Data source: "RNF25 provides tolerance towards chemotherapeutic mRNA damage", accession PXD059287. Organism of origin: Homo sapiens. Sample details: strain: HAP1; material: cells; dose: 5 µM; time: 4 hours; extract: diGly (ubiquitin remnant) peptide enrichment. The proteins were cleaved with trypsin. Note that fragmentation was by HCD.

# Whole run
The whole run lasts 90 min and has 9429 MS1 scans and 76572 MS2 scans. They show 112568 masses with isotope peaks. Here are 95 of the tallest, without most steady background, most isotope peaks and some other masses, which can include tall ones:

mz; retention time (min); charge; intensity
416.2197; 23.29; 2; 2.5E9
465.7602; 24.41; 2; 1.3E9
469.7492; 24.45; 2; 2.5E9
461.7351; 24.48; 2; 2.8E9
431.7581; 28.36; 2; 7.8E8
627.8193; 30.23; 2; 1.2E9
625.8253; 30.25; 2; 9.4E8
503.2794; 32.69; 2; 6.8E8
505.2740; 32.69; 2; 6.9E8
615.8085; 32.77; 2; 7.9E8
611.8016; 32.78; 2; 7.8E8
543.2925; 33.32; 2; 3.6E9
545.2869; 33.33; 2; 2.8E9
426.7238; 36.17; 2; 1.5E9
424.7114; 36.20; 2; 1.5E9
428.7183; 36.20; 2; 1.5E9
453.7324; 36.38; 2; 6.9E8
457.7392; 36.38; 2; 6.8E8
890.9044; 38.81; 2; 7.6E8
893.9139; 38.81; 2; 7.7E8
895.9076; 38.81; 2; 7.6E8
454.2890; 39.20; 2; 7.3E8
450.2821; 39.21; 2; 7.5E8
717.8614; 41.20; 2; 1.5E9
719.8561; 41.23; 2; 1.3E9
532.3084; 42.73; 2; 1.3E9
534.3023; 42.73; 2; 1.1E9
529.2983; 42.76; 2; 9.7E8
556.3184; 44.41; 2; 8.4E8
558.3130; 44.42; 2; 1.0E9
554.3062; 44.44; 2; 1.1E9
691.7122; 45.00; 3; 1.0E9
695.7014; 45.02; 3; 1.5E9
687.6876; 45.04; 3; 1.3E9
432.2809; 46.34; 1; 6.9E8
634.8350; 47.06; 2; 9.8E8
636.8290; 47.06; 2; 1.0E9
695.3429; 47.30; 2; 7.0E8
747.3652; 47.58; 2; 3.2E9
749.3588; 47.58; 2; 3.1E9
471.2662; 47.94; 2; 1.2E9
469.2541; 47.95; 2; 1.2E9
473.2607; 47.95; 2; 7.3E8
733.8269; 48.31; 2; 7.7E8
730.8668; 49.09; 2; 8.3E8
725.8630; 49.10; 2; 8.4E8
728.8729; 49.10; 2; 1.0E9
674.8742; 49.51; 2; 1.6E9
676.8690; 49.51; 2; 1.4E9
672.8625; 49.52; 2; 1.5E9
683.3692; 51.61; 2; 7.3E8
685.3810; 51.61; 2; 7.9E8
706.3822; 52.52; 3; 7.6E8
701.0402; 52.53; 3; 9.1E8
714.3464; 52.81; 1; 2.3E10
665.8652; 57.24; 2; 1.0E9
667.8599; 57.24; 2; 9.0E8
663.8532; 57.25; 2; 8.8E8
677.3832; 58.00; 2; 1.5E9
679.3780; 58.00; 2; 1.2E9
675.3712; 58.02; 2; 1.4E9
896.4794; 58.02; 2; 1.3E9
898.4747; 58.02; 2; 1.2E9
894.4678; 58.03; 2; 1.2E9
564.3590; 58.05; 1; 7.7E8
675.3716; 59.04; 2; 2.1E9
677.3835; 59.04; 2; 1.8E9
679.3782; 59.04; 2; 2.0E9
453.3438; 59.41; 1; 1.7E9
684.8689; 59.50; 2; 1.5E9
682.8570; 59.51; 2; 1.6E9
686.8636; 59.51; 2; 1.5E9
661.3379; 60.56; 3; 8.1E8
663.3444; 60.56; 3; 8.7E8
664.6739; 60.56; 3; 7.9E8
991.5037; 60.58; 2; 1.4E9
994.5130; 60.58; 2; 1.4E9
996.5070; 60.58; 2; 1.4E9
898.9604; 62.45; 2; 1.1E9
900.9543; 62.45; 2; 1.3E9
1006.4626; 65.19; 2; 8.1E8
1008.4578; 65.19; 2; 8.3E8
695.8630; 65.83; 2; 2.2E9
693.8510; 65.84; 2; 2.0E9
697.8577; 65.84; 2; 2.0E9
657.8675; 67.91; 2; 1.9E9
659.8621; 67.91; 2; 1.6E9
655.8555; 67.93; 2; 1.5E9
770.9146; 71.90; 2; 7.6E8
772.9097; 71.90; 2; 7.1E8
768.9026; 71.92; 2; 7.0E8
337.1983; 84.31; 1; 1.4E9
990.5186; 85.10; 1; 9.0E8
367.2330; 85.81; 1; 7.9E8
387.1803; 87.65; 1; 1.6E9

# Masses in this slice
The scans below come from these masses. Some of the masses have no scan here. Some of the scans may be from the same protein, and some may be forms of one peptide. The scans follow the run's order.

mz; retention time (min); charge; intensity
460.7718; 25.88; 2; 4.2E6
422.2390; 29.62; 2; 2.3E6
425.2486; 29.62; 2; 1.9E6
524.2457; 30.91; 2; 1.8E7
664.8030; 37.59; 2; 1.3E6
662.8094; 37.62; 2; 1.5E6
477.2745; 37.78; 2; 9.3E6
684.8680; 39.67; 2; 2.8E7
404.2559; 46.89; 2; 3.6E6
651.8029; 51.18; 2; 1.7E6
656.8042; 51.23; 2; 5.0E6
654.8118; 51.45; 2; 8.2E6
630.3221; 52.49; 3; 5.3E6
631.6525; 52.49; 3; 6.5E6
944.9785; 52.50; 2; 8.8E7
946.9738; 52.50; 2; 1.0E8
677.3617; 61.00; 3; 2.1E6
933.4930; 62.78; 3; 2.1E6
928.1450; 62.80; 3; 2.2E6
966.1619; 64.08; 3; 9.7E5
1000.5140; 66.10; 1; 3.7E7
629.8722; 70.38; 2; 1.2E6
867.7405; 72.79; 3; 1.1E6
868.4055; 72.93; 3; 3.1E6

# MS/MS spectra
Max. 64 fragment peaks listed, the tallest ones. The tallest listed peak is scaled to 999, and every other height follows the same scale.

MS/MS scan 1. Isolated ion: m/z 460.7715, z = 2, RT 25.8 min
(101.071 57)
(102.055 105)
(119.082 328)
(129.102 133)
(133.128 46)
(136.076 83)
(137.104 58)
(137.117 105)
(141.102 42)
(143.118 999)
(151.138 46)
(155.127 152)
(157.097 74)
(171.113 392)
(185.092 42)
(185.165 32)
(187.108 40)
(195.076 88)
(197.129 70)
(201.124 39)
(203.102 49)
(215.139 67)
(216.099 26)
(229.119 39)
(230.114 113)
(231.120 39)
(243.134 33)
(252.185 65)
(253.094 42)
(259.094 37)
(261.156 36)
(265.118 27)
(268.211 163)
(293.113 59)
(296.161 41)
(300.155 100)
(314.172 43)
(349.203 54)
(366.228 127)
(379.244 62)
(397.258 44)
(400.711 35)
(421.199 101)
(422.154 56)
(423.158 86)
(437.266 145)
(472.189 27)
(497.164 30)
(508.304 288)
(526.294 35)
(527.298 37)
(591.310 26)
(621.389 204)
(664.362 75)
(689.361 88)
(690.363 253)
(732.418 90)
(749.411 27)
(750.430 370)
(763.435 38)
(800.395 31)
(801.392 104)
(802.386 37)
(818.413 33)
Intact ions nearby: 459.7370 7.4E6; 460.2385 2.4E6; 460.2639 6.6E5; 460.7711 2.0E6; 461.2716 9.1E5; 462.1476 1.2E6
Likeliest peptide: AVELAANTK[+4.0251]
Certainty: firm
Runners-up: none close
Source protein: Transketolase (TKT, P29401)
Matched peaks: y1 (151.138), y2 (252.185), y3 (366.228), y4 (437.266), y5 (508.304), y6 (621.389), y7 (750.430), b2 (171.113), b3 (300.155), y1-H2O (133.128), y3-NH3 (349.203), y7-H2O (732.418), a2 (143.118), internal VE-CO (201.124), internal EL-CO (215.139), internal NT (216.099), internal VE (229.119), internal EL (243.134), internal ELA-H2O (296.161), internal ELA (314.172), immonium E (102.055)

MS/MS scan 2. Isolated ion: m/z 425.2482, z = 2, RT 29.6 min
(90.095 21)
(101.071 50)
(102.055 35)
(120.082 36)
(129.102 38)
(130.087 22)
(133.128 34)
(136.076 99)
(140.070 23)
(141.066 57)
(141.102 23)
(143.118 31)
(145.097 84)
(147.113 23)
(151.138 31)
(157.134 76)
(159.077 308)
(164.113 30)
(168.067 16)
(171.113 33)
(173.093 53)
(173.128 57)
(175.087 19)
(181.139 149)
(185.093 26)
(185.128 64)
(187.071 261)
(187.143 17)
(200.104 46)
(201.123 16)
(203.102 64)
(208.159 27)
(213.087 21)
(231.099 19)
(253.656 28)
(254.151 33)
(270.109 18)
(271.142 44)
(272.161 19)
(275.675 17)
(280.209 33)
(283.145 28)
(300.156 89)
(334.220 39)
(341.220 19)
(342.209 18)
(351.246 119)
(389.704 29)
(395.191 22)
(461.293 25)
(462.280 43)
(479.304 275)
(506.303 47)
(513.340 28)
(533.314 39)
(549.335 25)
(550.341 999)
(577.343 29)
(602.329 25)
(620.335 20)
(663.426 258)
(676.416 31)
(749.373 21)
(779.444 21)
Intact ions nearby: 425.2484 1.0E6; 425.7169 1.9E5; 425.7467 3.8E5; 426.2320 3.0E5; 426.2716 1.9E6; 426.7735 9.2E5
Likeliest peptide: DAIAQAVR[+6.0201]
Certainty: firm
Runners-up: none close
Source protein: Transketolase (TKT, P29401)
Matched peaks: y1 (181.139), y2 (280.209), y3 (351.246), y4 (479.304), y5 (550.341), y5^2 (275.675), y6 (663.426), b2 (187.071), b3 (300.156), y1-NH3 (164.113), y3-NH3 (334.220), y4-H2O (461.293), y4-NH3 (462.280), y5-NH3 (533.314), a2 (159.077), a3 (272.161), internal AV-CO (143.118), internal AI-CO (157.134), internal AV (171.113), internal AI (185.128), internal AQ (200.104), internal AQA (271.142), immonium Q (101.071)

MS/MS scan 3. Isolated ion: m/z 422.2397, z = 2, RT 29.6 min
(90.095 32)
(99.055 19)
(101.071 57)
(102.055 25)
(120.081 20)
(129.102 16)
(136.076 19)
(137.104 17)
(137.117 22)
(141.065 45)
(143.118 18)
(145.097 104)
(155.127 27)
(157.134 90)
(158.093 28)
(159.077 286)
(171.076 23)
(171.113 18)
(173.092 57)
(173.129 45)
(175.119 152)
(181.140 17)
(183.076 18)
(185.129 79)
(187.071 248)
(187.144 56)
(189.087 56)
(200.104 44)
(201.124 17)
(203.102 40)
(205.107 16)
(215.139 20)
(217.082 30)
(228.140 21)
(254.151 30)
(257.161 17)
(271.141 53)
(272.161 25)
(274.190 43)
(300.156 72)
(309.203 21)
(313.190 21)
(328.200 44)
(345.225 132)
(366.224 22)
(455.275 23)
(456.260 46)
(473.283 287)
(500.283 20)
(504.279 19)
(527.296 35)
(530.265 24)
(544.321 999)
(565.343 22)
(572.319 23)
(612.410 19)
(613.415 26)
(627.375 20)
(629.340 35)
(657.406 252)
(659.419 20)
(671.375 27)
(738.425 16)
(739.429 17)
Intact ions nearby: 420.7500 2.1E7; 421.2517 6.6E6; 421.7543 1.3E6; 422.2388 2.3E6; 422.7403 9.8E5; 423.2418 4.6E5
Against scan 2, this peptide measures about 6.02 Da lighter. The peaks in common include that scan's b2 and b3. Moved by the same mass: that scan's y1 to 175.119, y2 to 274.190, y3 to 345.225, y4 to 473.283, y5 to 544.321.
Likeliest peptide: DAIAQAVR
Certainty: firm
Runners-up: none close
Source protein: Transketolase (TKT, P29401)
Matched peaks: y1 (175.119), y2 (274.190), y3 (345.225), y4 (473.283), y5 (544.321), y6 (657.406), b2 (187.071), b3 (300.156), y1-NH3 (158.093), y2-NH3 (257.161), y3-NH3 (328.200), y4-H2O (455.275), y4-NH3 (456.260), y5-NH3 (527.296), a2 (159.077), a3 (272.161), internal AV-CO (143.118), internal AI-CO (157.134), internal AV (171.113), internal AI (185.129), internal AQ (200.104), internal AQA (271.141), internal IAQ (313.190), immonium Q (101.071)

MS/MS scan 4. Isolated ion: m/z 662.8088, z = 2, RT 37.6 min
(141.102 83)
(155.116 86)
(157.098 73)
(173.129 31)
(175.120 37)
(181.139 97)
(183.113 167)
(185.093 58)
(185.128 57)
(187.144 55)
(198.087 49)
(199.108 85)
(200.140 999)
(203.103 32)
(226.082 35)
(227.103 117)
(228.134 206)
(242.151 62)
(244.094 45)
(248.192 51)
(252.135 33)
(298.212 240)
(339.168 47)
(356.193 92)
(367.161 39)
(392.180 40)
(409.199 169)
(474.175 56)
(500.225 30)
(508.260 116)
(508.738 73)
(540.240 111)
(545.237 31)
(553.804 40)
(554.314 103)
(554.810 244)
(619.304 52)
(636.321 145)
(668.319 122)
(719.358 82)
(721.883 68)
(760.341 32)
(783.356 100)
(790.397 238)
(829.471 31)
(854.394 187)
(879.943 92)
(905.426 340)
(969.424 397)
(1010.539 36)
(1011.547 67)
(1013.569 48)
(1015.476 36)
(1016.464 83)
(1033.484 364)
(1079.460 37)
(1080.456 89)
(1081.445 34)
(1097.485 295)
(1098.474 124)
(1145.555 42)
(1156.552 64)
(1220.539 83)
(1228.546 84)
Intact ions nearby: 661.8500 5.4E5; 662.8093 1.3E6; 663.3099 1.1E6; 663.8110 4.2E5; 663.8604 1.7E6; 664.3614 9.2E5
Likeliest peptide: NLQDAM[+15.9949]QVC[+125.0477]R[+6.0201]
Certainty: good
Runners-up: none close
Source protein: T-complex protein 1 subunit gamma (CCT3, P49368)
Matched peaks: y1 (181.139), y2 (409.199), y3 (508.260), y4 (636.321), y5 (783.356), y5^2 (392.180), y6 (854.394), y7 (969.424), y8 (1097.485), b2 (228.134), b3 (356.193), y4-NH3 (619.304), y5-CH4SO (719.358), y6-CH4SO (790.397), y7-CH4SO (905.426), y8-CH4SO (1033.484), y8-H2O (1079.460), y8-NH3 (1080.456), y8-H2O^2 (540.240), b3-NH3 (339.168), a2 (200.140), internal LQ (242.151), internal QD (244.094)

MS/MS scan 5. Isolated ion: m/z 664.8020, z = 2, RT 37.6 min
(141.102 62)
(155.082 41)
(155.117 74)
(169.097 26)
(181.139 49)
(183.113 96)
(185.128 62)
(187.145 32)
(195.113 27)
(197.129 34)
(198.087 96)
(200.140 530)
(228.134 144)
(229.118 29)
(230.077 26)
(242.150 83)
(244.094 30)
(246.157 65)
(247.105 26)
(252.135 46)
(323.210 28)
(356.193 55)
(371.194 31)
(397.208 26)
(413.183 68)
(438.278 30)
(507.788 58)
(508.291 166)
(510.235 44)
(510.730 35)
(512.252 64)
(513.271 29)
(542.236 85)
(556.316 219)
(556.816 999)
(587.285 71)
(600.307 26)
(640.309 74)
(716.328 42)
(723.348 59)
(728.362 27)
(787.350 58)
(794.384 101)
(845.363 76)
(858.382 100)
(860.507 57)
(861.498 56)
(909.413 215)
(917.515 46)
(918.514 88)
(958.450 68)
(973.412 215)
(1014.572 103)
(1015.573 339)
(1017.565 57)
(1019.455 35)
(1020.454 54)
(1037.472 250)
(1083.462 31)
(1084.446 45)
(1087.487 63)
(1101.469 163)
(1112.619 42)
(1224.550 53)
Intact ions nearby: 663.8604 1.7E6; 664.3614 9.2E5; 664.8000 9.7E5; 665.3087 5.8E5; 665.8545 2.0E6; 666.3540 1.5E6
Compared with scan 4, the neutral mass is about 3.99 Da heavier. The peaks in common include that scan's b2 and b3. Moved by the same mass: scan 4's y1 to 185.128, y2 to 413.183, y3 to 512.252, y4 to 640.309, y5 to 787.350.
Likeliest peptide: NLQDAM[+15.9949]QVC[+125.0477]R[+10.0083]
Certainty: good
Runners-up: none close
Source protein: T-complex protein 1 subunit gamma (CCT3, P49368)
Matched peaks: y1 (185.128), y2 (413.183), y3 (512.252), y4 (640.309), y5 (787.350), y6 (858.382), y7 (973.412), y8 (1101.469), b2 (228.134), b3 (356.193), y5-CH4SO (723.348), y6-CH4SO (794.384), y7-CH4SO (909.413), y8-CH4SO (1037.472), y8-H2O (1083.462), y8-NH3 (1084.446), y8-H2O^2 (542.236), a2 (200.140)

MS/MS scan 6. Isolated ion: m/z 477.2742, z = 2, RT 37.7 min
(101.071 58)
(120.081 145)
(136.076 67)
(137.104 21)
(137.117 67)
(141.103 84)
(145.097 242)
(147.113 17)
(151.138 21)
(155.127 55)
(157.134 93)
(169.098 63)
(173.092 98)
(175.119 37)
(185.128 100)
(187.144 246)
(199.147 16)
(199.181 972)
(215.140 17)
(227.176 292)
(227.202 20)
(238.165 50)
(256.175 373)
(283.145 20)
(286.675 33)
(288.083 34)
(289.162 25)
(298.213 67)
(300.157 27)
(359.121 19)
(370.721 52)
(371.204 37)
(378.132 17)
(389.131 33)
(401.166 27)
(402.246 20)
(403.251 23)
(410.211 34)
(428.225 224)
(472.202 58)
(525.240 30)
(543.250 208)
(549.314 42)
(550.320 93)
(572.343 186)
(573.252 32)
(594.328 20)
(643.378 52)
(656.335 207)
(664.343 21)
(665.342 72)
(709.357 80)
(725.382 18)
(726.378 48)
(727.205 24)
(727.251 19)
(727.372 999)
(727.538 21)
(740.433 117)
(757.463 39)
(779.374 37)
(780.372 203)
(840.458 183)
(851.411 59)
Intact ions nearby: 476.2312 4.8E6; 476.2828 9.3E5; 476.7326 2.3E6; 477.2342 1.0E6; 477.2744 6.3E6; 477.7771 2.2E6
Likeliest peptide: IIALDGDTK[+8.0142]
Certainty: firm
Runners-up: none close
Source protein: Transketolase (TKT, P29401)
Matched peaks: y1 (155.127), y2 (256.175), y3 (371.204), y4 (428.225), y5 (543.250), y6 (656.335), y7 (727.372), y8 (840.458), b2 (227.176), b3 (298.213), y1-H2O (137.117), y2-H2O (238.165), y4-H2O (410.211), y5-H2O (525.240), y7-H2O (709.357), a2 (199.181), internal IA-CO (157.134), internal IA (185.128), internal DGD (288.083), internal ALD (300.157), internal DGDT (389.131), internal LDGD (401.166)

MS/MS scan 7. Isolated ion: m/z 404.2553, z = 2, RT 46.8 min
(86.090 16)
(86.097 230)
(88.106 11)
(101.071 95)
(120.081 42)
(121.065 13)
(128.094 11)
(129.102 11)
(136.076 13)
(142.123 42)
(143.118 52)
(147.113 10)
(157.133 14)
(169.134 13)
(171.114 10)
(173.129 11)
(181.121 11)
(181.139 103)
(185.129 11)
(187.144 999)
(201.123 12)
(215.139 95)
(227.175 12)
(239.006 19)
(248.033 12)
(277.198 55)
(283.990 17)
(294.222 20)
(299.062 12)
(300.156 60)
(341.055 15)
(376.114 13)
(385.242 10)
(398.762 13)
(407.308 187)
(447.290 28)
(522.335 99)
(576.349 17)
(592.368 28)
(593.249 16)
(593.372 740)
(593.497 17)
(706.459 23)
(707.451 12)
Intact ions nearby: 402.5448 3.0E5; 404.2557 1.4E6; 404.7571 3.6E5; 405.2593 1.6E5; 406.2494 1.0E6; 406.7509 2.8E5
Likeliest peptide: TIADIIR[+6.0201]
Certainty: good
Runners-up: TLADLIR[+6.0201] - speculative
Source protein: T-complex protein 1 subunit gamma (CCT3, P49368) (or a close relative)
Matched peaks (top candidate): y1 (181.139), y2 (294.222), y3 (407.308), y4 (522.335), y5 (593.372), y6 (706.459), b2 (215.139), y2-NH3 (277.198), y5-NH3 (576.349), a2 (187.144), internal IA-CO (157.133), internal IA (185.129), internal II (227.175), internal IAD (300.156), immonium L/I (86.097)

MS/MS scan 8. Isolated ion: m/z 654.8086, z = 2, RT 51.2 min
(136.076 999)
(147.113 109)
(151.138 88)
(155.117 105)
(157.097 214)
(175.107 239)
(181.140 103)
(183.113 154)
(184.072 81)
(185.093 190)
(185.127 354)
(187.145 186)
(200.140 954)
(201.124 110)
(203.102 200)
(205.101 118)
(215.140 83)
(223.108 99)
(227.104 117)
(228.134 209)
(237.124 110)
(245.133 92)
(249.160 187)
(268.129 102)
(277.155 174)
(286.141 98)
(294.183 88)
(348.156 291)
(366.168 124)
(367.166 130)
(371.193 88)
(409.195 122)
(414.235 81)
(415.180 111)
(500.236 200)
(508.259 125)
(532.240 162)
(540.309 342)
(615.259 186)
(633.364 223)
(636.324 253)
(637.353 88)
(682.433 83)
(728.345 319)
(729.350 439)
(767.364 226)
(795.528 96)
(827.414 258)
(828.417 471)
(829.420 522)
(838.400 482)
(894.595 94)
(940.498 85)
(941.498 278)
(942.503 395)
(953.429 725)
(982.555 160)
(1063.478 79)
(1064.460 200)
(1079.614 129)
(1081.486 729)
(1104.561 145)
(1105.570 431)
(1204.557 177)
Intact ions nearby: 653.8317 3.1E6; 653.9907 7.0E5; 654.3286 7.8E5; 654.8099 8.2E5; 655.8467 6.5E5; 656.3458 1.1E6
Compared with scan 4, this peptide measures about 16.00 Da lighter. Shared peaks include scan 4's b2, y1, y2, y3 and y4. Shifted by that mass: scan 4's y5 to 767.364, y6 to 838.400, y7 to 953.429, y8 to 1081.486.
Likeliest peptide: NLQDAMQVC[+125.0477]R[+6.0201]
Certainty: good
Runners-up: none close
Source protein: T-complex protein 1 subunit gamma (CCT3, P49368)
Matched peaks: y1 (181.140), y2 (409.195), y3 (508.259), y4 (636.324), y5 (767.364), y6 (838.400), y7 (953.429), y8 (1081.486), b2 (228.134), y8-H2O (1063.478), y8-NH3 (1064.460), y8-H2O^2 (532.240), a2 (200.140)

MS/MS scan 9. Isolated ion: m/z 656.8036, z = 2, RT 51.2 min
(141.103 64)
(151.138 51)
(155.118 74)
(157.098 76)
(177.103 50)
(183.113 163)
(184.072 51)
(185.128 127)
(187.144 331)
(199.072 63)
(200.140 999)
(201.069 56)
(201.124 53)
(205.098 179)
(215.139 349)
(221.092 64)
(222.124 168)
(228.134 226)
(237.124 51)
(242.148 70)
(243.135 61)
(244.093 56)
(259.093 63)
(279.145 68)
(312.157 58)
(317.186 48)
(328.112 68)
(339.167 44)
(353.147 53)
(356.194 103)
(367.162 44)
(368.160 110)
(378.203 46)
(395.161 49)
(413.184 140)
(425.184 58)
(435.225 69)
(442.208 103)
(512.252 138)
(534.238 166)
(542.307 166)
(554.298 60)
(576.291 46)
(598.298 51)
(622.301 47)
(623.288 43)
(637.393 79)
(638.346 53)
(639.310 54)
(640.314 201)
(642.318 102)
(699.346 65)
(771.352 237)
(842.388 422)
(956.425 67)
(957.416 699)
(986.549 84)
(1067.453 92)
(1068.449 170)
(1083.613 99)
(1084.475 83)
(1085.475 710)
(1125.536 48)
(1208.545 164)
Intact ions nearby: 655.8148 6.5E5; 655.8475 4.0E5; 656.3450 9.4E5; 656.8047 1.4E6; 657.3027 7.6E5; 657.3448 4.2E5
Against scan 5, the neutral mass is about 16.00 Da lighter. The peaks in common include scan 5's b2, b3, y1, y2, y3 and y4. Moved by the same mass: scan 5's y5 to 771.352, y6 to 842.388, y7 to 957.416, y8 to 1085.475.
Likeliest peptide: NLQDAMQVC[+125.0477]R[+10.0083]
Certainty: good
Runners-up: none close
Source protein: T-complex protein 1 subunit gamma (CCT3, P49368)
Matched peaks: y1 (185.128), y2 (413.184), y3 (512.252), y4 (640.314), y5 (771.352), y6 (842.388), y7 (957.416), y8 (1085.475), b2 (228.134), b3 (356.194), y4-H2O (622.301), y4-NH3 (623.288), y8-NH3 (1068.449), y8-H2O^2 (534.238), b3-NH3 (339.167), a2 (200.140), internal LQ (242.148), internal QD (244.093)

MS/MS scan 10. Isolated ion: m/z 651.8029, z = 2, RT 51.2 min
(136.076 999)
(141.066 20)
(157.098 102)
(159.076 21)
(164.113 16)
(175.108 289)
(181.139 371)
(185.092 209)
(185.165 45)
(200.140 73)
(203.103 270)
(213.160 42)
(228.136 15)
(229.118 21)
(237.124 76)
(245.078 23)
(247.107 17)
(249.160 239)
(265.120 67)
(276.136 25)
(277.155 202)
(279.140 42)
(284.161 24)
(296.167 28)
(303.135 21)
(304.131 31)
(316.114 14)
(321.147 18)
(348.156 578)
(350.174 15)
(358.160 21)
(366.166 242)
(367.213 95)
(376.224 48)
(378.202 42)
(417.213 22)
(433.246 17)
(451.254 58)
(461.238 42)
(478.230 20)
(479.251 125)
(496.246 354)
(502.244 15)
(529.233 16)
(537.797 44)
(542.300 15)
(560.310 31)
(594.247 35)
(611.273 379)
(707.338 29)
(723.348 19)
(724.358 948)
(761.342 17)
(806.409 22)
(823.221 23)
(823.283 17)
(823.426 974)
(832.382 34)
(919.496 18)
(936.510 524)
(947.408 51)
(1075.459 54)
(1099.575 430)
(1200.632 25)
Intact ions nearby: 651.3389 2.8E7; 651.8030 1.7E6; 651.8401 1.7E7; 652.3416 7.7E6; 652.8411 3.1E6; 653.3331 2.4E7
Likeliest peptide: NLQDAMQVC[+125.0477]R
Certainty: speculative
Runners-up: none close
Source protein: T-complex protein 1 subunit gamma (CCT3, P49368), if the peptide is right
Matched peaks: y3 (502.244), y5 (761.342), y6 (832.382), y7 (947.408), y8 (1075.459), b2 (228.136), y8-H2O^2 (529.233), a2 (200.140)

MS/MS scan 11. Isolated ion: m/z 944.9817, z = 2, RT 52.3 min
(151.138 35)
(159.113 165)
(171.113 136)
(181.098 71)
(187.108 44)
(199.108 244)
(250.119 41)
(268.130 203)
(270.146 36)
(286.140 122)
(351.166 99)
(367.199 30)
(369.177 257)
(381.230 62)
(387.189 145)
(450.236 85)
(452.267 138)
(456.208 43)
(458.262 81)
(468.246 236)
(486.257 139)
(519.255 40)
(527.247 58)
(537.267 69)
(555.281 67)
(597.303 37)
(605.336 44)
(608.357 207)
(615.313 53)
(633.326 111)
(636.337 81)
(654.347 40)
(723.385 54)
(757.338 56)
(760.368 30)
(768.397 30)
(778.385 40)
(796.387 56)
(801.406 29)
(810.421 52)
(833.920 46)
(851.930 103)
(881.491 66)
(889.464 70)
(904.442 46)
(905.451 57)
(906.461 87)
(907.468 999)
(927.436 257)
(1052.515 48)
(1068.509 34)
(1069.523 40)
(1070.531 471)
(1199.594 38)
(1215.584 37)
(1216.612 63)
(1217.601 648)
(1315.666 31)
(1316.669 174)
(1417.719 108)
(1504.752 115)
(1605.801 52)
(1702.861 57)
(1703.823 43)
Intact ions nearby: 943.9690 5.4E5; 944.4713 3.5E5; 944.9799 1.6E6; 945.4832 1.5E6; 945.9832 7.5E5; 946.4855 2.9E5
Likeliest peptide: SVPTSTVFYPSDGVATEK[+4.0251]
Certainty: firm
Runners-up: none close
Source protein: Transketolase (TKT, P29401)
Matched peaks: y1 (151.138), y3 (381.230), y4 (452.267), y6 (608.357), y7 (723.385), y8 (810.421), y9 (907.468), y10 (1070.531), y11 (1217.601), y12 (1316.669), y13 (1417.719), y14 (1504.752), y15 (1605.801), y16 (1702.861), y16^2 (851.930), b2 (187.108), y9-H2O (889.464), y10-H2O (1052.515), y11-H2O (1199.594), b4-H2O (367.199), b6-H2O (555.281), b7-H2O (654.347), a2 (159.113), internal VA (171.113), internal PT-H2O (181.098), internal PT (199.108), internal PTS-H2O (268.130), internal PTS (286.140), internal PTST (387.189), internal PSDGV (456.208), internal PTSTV (486.257), internal PSDGVA (527.247), internal PTSTVF (633.326)

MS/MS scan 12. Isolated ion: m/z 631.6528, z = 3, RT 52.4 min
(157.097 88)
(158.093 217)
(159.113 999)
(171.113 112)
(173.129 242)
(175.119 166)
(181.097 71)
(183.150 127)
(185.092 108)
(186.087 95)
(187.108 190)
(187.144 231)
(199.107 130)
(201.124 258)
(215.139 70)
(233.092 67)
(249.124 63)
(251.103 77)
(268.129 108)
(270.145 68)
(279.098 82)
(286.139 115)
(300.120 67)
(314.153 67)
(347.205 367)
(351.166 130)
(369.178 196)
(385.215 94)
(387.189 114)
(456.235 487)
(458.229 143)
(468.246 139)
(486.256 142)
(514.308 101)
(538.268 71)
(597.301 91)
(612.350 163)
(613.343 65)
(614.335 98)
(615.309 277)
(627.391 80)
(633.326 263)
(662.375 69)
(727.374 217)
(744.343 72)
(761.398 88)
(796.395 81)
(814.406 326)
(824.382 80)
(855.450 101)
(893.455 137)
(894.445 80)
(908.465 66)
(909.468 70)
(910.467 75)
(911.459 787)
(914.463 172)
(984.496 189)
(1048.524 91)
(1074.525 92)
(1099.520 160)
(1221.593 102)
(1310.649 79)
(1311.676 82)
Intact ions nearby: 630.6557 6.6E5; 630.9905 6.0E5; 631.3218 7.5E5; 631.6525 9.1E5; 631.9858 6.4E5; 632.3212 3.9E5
Relative to scan 11, the neutral mass is about 3.99 Da heavier. Shared peaks include scan 11's b2. Moved by the same mass: that scan's y6 to 612.350, y7 to 727.374, y8 to 814.406, y9 to 911.459, y10 to 1074.525.
Likeliest peptide: SVPTSTVFYPSDGVATEK[+8.0142]
Certainty: good
Runners-up: none close
Source protein: Transketolase (TKT, P29401)
Matched peaks: y6 (612.350), y7 (727.374), y8 (814.406), y9 (911.459), y9^2 (456.235), y10 (1074.525), y11 (1221.593), b2 (187.108), y8-H2O (796.395), y9-H2O (893.455), a2 (159.113), internal PTS-H2O (268.129), internal PTS (286.139), internal PSD (300.120), internal PTST (387.189), internal PTSTV (486.256), internal PTSTVF (633.326)

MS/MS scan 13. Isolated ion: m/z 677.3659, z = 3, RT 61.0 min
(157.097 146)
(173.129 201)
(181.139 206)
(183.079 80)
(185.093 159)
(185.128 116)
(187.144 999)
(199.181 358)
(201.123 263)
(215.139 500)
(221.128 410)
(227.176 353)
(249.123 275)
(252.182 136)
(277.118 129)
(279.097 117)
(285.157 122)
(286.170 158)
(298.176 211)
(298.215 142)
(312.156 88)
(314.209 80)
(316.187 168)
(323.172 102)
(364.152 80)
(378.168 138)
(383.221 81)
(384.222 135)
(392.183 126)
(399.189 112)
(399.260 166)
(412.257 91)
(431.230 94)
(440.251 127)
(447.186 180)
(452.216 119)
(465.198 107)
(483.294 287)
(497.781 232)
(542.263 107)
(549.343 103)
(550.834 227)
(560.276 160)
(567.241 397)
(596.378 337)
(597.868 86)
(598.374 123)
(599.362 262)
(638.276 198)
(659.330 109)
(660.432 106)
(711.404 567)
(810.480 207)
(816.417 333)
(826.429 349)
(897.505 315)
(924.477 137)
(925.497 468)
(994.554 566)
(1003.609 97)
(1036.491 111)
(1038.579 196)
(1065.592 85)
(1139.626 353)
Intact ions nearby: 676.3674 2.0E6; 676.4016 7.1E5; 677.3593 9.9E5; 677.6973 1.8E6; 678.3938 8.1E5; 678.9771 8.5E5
Likeliest peptide: ILATPPQEDAPSVDIANIR[+10.0083]
Certainty: firm
Runners-up: none close
Source protein: Transketolase (TKT, P29401)
Matched peaks: y1 (185.128), y3 (412.257), y4 (483.294), y5 (596.378), y6 (711.404), y7 (810.480), y8 (897.505), y9 (994.554), y9^2 (497.781), y10 (1065.592), y15^2 (816.417), b2 (227.176), b3 (298.215), b4 (399.260), y8-H2O^2 (440.251), a2 (199.181), internal PPQ (323.172), internal PSVD (399.189), internal PPQE (452.216), internal PPQED (567.241), internal PPQEDA (638.276)

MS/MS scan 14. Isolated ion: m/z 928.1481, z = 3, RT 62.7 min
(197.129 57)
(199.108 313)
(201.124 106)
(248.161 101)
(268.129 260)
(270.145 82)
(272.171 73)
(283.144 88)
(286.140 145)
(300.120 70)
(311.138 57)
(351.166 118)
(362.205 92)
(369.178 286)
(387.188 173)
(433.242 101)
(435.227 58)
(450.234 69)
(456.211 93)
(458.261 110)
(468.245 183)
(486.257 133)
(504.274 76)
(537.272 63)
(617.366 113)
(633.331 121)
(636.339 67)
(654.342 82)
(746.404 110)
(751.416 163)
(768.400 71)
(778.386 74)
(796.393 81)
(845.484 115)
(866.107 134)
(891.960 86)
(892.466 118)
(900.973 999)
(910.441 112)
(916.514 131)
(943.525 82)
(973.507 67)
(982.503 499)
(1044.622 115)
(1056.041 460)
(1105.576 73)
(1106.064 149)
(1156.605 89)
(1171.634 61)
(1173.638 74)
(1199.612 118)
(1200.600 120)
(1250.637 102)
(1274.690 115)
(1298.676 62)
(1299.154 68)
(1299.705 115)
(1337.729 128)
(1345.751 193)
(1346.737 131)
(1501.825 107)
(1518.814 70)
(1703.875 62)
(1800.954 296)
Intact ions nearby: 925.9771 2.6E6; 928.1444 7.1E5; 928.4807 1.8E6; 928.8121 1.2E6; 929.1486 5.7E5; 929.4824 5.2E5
Against scan 12, this peptide measures about 889.49 Da heavier. Moved by the same mass, divided by the ion's charge: scan 12's y6 to 1501.825 (y15 here), y8 to 1703.875 (y17 here), y9 to 1800.954 (y18 here), y9^2 to 900.973 (y18^2 here).
Likeliest peptide: SVPTSTVFYPSDGVATEKAVELAANTK
Certainty: firm
Runners-up: none close
Source protein: Transketolase (TKT, P29401)
Matched peaks: y2 (248.161), y3 (362.205), y4 (433.242), y5 (504.274), y6 (617.366), y7 (746.404), y8 (845.484), y9 (916.514), y10 (1044.622), y11 (1173.638), y12 (1274.690), y13 (1345.751), y15 (1501.825), y15^2 (751.416), y17 (1703.875), y18 (1800.954), y18^2 (900.973), y20^2 (1056.041), y21^2 (1105.576), y23^2 (1199.612), y25^2 (1298.676), y25^3 (866.107), b9 (982.503), y11-NH3 (1156.605), y18-H2O^2 (891.960), y18-NH3^2 (892.466), y19-H2O^2 (973.507), b7-H2O (654.342), internal VP (197.129), internal PT (199.108), internal TV (201.124), internal PTS-H2O (268.129), internal FY-CO (283.144), internal PTS (286.140), internal PSD (300.120), internal FY (311.138), internal PTST (387.188), internal STVF (435.227), internal PSDGV (456.211), internal PTSTV (486.257)

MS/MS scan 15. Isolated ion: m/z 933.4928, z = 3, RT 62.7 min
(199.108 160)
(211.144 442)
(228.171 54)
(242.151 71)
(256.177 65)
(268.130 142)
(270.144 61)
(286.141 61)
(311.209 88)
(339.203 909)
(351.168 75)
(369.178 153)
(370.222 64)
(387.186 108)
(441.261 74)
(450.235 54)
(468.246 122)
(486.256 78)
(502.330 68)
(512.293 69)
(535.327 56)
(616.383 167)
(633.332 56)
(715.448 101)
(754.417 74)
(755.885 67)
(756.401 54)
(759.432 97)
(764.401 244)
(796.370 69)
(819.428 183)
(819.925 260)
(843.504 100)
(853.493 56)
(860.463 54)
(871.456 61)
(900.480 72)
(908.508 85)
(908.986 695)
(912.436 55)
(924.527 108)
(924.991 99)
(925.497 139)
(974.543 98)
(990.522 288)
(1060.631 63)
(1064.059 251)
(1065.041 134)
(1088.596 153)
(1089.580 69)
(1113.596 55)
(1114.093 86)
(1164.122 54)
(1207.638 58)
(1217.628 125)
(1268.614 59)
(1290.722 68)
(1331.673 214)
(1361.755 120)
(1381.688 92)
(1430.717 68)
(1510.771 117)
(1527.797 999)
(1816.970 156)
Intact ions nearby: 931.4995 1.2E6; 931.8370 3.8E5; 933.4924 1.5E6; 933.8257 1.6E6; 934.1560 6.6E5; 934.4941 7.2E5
Against scan 14, this peptide measures about 16.03 Da heavier. Shifted by that mass, divided by the ion's charge: that scan's y12 to 1290.722, y15^2 to 759.432, y18 to 1816.970, y18^2 to 908.986, y20^2 to 1064.059.
Likeliest peptide: SVPTSTVFYPSDGVATEK[+8.0142]AVELAANTK[+8.0142]
Certainty: firm
Runners-up: none close
Source protein: Transketolase (TKT, P29401)
Matched peaks: y2 (256.177), y3 (370.222), y4 (441.261), y5 (512.293), y7 (754.417), y8 (853.493), y9 (924.527), y10 (1060.631), y12 (1290.722), y13 (1361.755), y15^2 (759.432), y17^2 (860.463), y18 (1816.970), y18^2 (908.986), y19^2 (990.522), y20^2 (1064.059), y21^2 (1113.596), y22^2 (1164.122), y23^2 (1207.638), y25^3 (871.456), b8 (819.428), y18-NH3^2 (900.480), internal PTS-H2O (268.130), internal PTS (286.141), internal PTST (387.186), internal PTSTV (486.256), internal PTSTVF (633.332), y21^2 iso1 (1114.093)

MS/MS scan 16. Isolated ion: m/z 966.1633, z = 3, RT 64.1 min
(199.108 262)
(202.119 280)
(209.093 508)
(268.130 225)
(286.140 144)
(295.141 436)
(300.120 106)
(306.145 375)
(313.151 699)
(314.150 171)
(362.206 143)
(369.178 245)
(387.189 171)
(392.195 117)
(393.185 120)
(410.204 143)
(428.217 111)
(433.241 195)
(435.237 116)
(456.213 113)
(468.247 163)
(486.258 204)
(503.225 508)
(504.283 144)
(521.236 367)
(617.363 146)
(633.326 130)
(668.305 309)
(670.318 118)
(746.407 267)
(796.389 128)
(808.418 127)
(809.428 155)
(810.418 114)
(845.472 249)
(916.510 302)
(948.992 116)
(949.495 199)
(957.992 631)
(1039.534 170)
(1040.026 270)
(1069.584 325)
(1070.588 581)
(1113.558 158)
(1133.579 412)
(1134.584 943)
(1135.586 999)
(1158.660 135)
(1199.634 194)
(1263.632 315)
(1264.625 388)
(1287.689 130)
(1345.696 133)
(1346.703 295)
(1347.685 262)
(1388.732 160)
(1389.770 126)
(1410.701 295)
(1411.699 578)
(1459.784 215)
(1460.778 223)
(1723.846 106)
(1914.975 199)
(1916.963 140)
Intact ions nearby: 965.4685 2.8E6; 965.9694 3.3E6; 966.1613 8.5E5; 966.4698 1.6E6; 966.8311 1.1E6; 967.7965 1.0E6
Relative to scan 14, this peptide measures about 114.05 Da heavier. The peaks in common include scan 14's y3, y4, y5, y6, y7, y8 and y9. Shifted by that mass: that scan's y10 to 1158.660, y11 to 1287.689, y12 to 1388.732, y13 to 1459.784, y18 to 1914.975.
Likeliest peptide: SVPTSTVFYPSDGVATEK[+114.0429]AVELAANTK
Certainty: firm
Runners-up: none close
Source protein: Transketolase (TKT, P29401)
Matched peaks: y3 (362.206), y4 (433.241), y5 (504.283), y6 (617.363), y7 (746.407), y8 (845.472), y9 (916.510), y10 (1158.660), y11 (1287.689), y12 (1388.732), y13 (1459.784), y18 (1914.975), y18^2 (957.992), y19^2 (1039.534), y18-H2O^2 (948.992), y18-NH3^2 (949.495), internal PTS-H2O (268.130), internal PTS (286.140), internal PSD (300.120), internal PTST (387.189), internal PTSTV (486.258), internal PTSTVF (633.326), y19^2 iso1 (1040.026), y13 iso1 (1460.778)

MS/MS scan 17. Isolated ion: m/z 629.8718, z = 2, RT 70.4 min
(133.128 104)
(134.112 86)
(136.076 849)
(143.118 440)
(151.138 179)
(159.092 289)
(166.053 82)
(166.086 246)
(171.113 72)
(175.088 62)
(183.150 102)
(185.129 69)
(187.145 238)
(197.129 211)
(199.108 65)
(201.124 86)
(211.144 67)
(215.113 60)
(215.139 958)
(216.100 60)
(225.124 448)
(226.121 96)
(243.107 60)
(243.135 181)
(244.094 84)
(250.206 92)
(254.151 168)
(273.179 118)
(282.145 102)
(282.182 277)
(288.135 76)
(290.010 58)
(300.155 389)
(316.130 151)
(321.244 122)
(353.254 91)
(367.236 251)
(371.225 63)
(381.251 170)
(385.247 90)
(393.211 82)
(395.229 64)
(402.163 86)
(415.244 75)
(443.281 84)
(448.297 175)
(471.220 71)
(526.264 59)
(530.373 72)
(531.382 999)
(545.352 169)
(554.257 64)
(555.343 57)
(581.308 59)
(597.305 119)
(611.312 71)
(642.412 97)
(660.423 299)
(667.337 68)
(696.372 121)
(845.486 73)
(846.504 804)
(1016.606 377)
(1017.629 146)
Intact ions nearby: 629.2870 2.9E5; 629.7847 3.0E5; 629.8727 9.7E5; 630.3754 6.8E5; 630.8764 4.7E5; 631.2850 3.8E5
Likeliest peptide: ELGIWEPLAVK[+4.0251]
Certainty: firm
Runners-up: none close
Source protein: T-complex protein 1 subunit gamma (CCT3, P49368)
Matched peaks: y1 (151.138), y2 (250.206), y3 (321.244), y5 (531.382), y6 (660.423), y7 (846.504), y9 (1016.606), b2 (243.135), b3 (300.155), y1-H2O (133.128), y1-NH3 (134.112), y6-H2O (642.412), y7-NH3^2 (415.244), b2-H2O (225.124), b3-H2O (282.145), b4-H2O (395.229), b5-H2O (581.308), a2 (215.139), internal LG-CO (143.118), internal LG (171.113), internal PL-CO (183.150), internal LA (185.129), internal PL (211.144), internal PLA (282.182), internal WE-CO (288.135), internal WE (316.130), internal PLAV (381.251), internal IWEP (526.264), immonium W (159.092)

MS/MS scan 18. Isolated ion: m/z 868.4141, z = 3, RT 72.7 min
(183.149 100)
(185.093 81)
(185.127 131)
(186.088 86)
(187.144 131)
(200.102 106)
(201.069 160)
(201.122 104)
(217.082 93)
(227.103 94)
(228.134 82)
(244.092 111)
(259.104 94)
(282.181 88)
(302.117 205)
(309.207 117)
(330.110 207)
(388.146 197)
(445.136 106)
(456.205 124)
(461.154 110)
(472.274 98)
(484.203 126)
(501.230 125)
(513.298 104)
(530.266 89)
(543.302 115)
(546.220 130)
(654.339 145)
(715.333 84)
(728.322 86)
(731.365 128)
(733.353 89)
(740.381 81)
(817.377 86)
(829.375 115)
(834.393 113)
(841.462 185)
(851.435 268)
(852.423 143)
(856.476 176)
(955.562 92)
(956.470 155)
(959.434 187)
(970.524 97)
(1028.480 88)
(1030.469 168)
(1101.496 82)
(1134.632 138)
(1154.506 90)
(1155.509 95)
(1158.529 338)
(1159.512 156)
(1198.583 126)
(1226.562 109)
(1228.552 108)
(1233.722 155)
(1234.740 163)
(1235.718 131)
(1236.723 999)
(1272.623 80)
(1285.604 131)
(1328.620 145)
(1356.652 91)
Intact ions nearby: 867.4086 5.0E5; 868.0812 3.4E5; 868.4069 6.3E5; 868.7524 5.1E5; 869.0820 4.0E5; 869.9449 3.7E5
Likeliest peptide: QAFTDVATGSLGQGLGAAC[+125.0477]GMAYTGK at M+3
Certainty: tentative
Runners-up: none close
Source protein: Transketolase (TKT, P29401), if the peptide is right
Matched peaks: y11 (1154.506), b2 (200.102), b7 (733.353), b8 (834.393), b5-NH3 (546.220), b7-H2O (715.333), b8-NH3 (817.377), y11 iso1 (1155.509)

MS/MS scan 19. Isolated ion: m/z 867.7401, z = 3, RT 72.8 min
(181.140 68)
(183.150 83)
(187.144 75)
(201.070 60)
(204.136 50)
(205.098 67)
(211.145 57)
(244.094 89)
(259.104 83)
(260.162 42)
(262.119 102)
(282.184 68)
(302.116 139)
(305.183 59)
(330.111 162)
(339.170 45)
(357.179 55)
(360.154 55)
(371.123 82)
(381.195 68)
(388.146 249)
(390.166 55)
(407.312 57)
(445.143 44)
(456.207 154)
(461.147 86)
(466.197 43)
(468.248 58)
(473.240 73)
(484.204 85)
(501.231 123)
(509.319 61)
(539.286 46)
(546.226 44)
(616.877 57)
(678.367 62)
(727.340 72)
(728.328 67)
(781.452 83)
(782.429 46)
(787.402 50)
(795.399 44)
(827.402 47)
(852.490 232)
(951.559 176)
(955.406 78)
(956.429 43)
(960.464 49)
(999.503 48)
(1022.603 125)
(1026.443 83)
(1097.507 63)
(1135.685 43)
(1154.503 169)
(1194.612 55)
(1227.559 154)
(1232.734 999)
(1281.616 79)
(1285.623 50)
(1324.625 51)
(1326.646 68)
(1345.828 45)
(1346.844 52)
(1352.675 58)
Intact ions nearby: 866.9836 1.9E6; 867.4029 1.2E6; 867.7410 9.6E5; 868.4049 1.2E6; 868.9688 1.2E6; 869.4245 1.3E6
Likeliest peptide: Q[+0.9840]AFTDVATGSLGQGLGAAC[+125.0477]GMAYTGK
Certainty: tentative
Runners-up: QAFTDVATGSLGQGLGAAC[+125.0477]GMAYTGK at M+1 - speculative; QAFTDVATGSLGQ[+0.9840]GLGAAC[+125.0477]GMAYTGK - speculative
Source protein: Transketolase (TKT, P29401)
Matched peaks (top candidate): y2 (204.136), y3 (305.183), y4 (468.248), y5 (539.286), y8 (955.406), y9 (1026.443), y11 (1154.503), b5-H2O (546.226)

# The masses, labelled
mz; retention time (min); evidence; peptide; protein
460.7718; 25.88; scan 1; AVELAANTK[+4.0251]; TKT
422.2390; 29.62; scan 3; DAIAQAVR; TKT
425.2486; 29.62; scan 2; DAIAQAVR[+6.0201]; TKT
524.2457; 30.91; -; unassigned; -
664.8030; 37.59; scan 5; NLQDAM[+15.9949]QVC[+125.0477]R[+10.0083]; CCT3
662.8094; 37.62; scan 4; NLQDAM[+15.9949]QVC[+125.0477]R[+6.0201]; CCT3
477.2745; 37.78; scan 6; IIALDGDTK[+8.0142]; TKT
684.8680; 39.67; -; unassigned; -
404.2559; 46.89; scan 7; TIADIIR[+6.0201]; CCT3 (or a close relative)
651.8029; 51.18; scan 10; NLQDAMQVC[+125.0477]R (only a guess); CCT3, if the peptide is right
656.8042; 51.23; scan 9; NLQDAMQVC[+125.0477]R[+10.0083]; CCT3
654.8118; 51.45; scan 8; NLQDAMQVC[+125.0477]R[+6.0201]; CCT3
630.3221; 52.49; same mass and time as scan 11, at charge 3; SVPTSTVFYPSDGVATEK[+4.0251]; TKT
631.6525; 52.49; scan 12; SVPTSTVFYPSDGVATEK[+8.0142]; TKT
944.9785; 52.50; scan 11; SVPTSTVFYPSDGVATEK[+4.0251]; TKT
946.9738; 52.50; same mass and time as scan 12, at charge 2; SVPTSTVFYPSDGVATEK[+8.0142]; TKT
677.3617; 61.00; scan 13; ILATPPQEDAPSVDIANIR[+10.0083]; TKT
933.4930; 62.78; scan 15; SVPTSTVFYPSDGVATEK[+8.0142]AVELAANTK[+8.0142]; TKT
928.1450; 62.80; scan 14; SVPTSTVFYPSDGVATEKAVELAANTK; TKT
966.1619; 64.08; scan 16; SVPTSTVFYPSDGVATEK[+114.0429]AVELAANTK; TKT
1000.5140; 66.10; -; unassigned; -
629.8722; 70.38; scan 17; ELGIWEPLAVK[+4.0251]; CCT3
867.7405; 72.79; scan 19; Q[+0.9840]AFTDVATGSLGQGLGAAC[+125.0477]GMAYTGK (uncertain); TKT
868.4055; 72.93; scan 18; QAFTDVATGSLGQGLGAAC[+125.0477]GMAYTGK at M+3 (uncertain); TKT, if the peptide is right

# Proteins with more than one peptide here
- Scans 1, 2, 3, 6, 11, 12, 13, 14, 15, 16 and 19: 7 peptides of Transketolase (TKT, P29401). These scans cover residues 115-140, 284-302, 335-343, 439-465 and 610-617 of its 623 residues. Scan 18 may belong here too.
- Scans 4, 5, 7, 8, 9 and 17: 3 peptides of T-complex protein 1 subunit gamma (CCT3, P49368). These scans cover residues 32-38, 390-399 and 492-502 of its 545 residues. 1 of the peptides could also come from a close relative. Scan 10 may belong here too.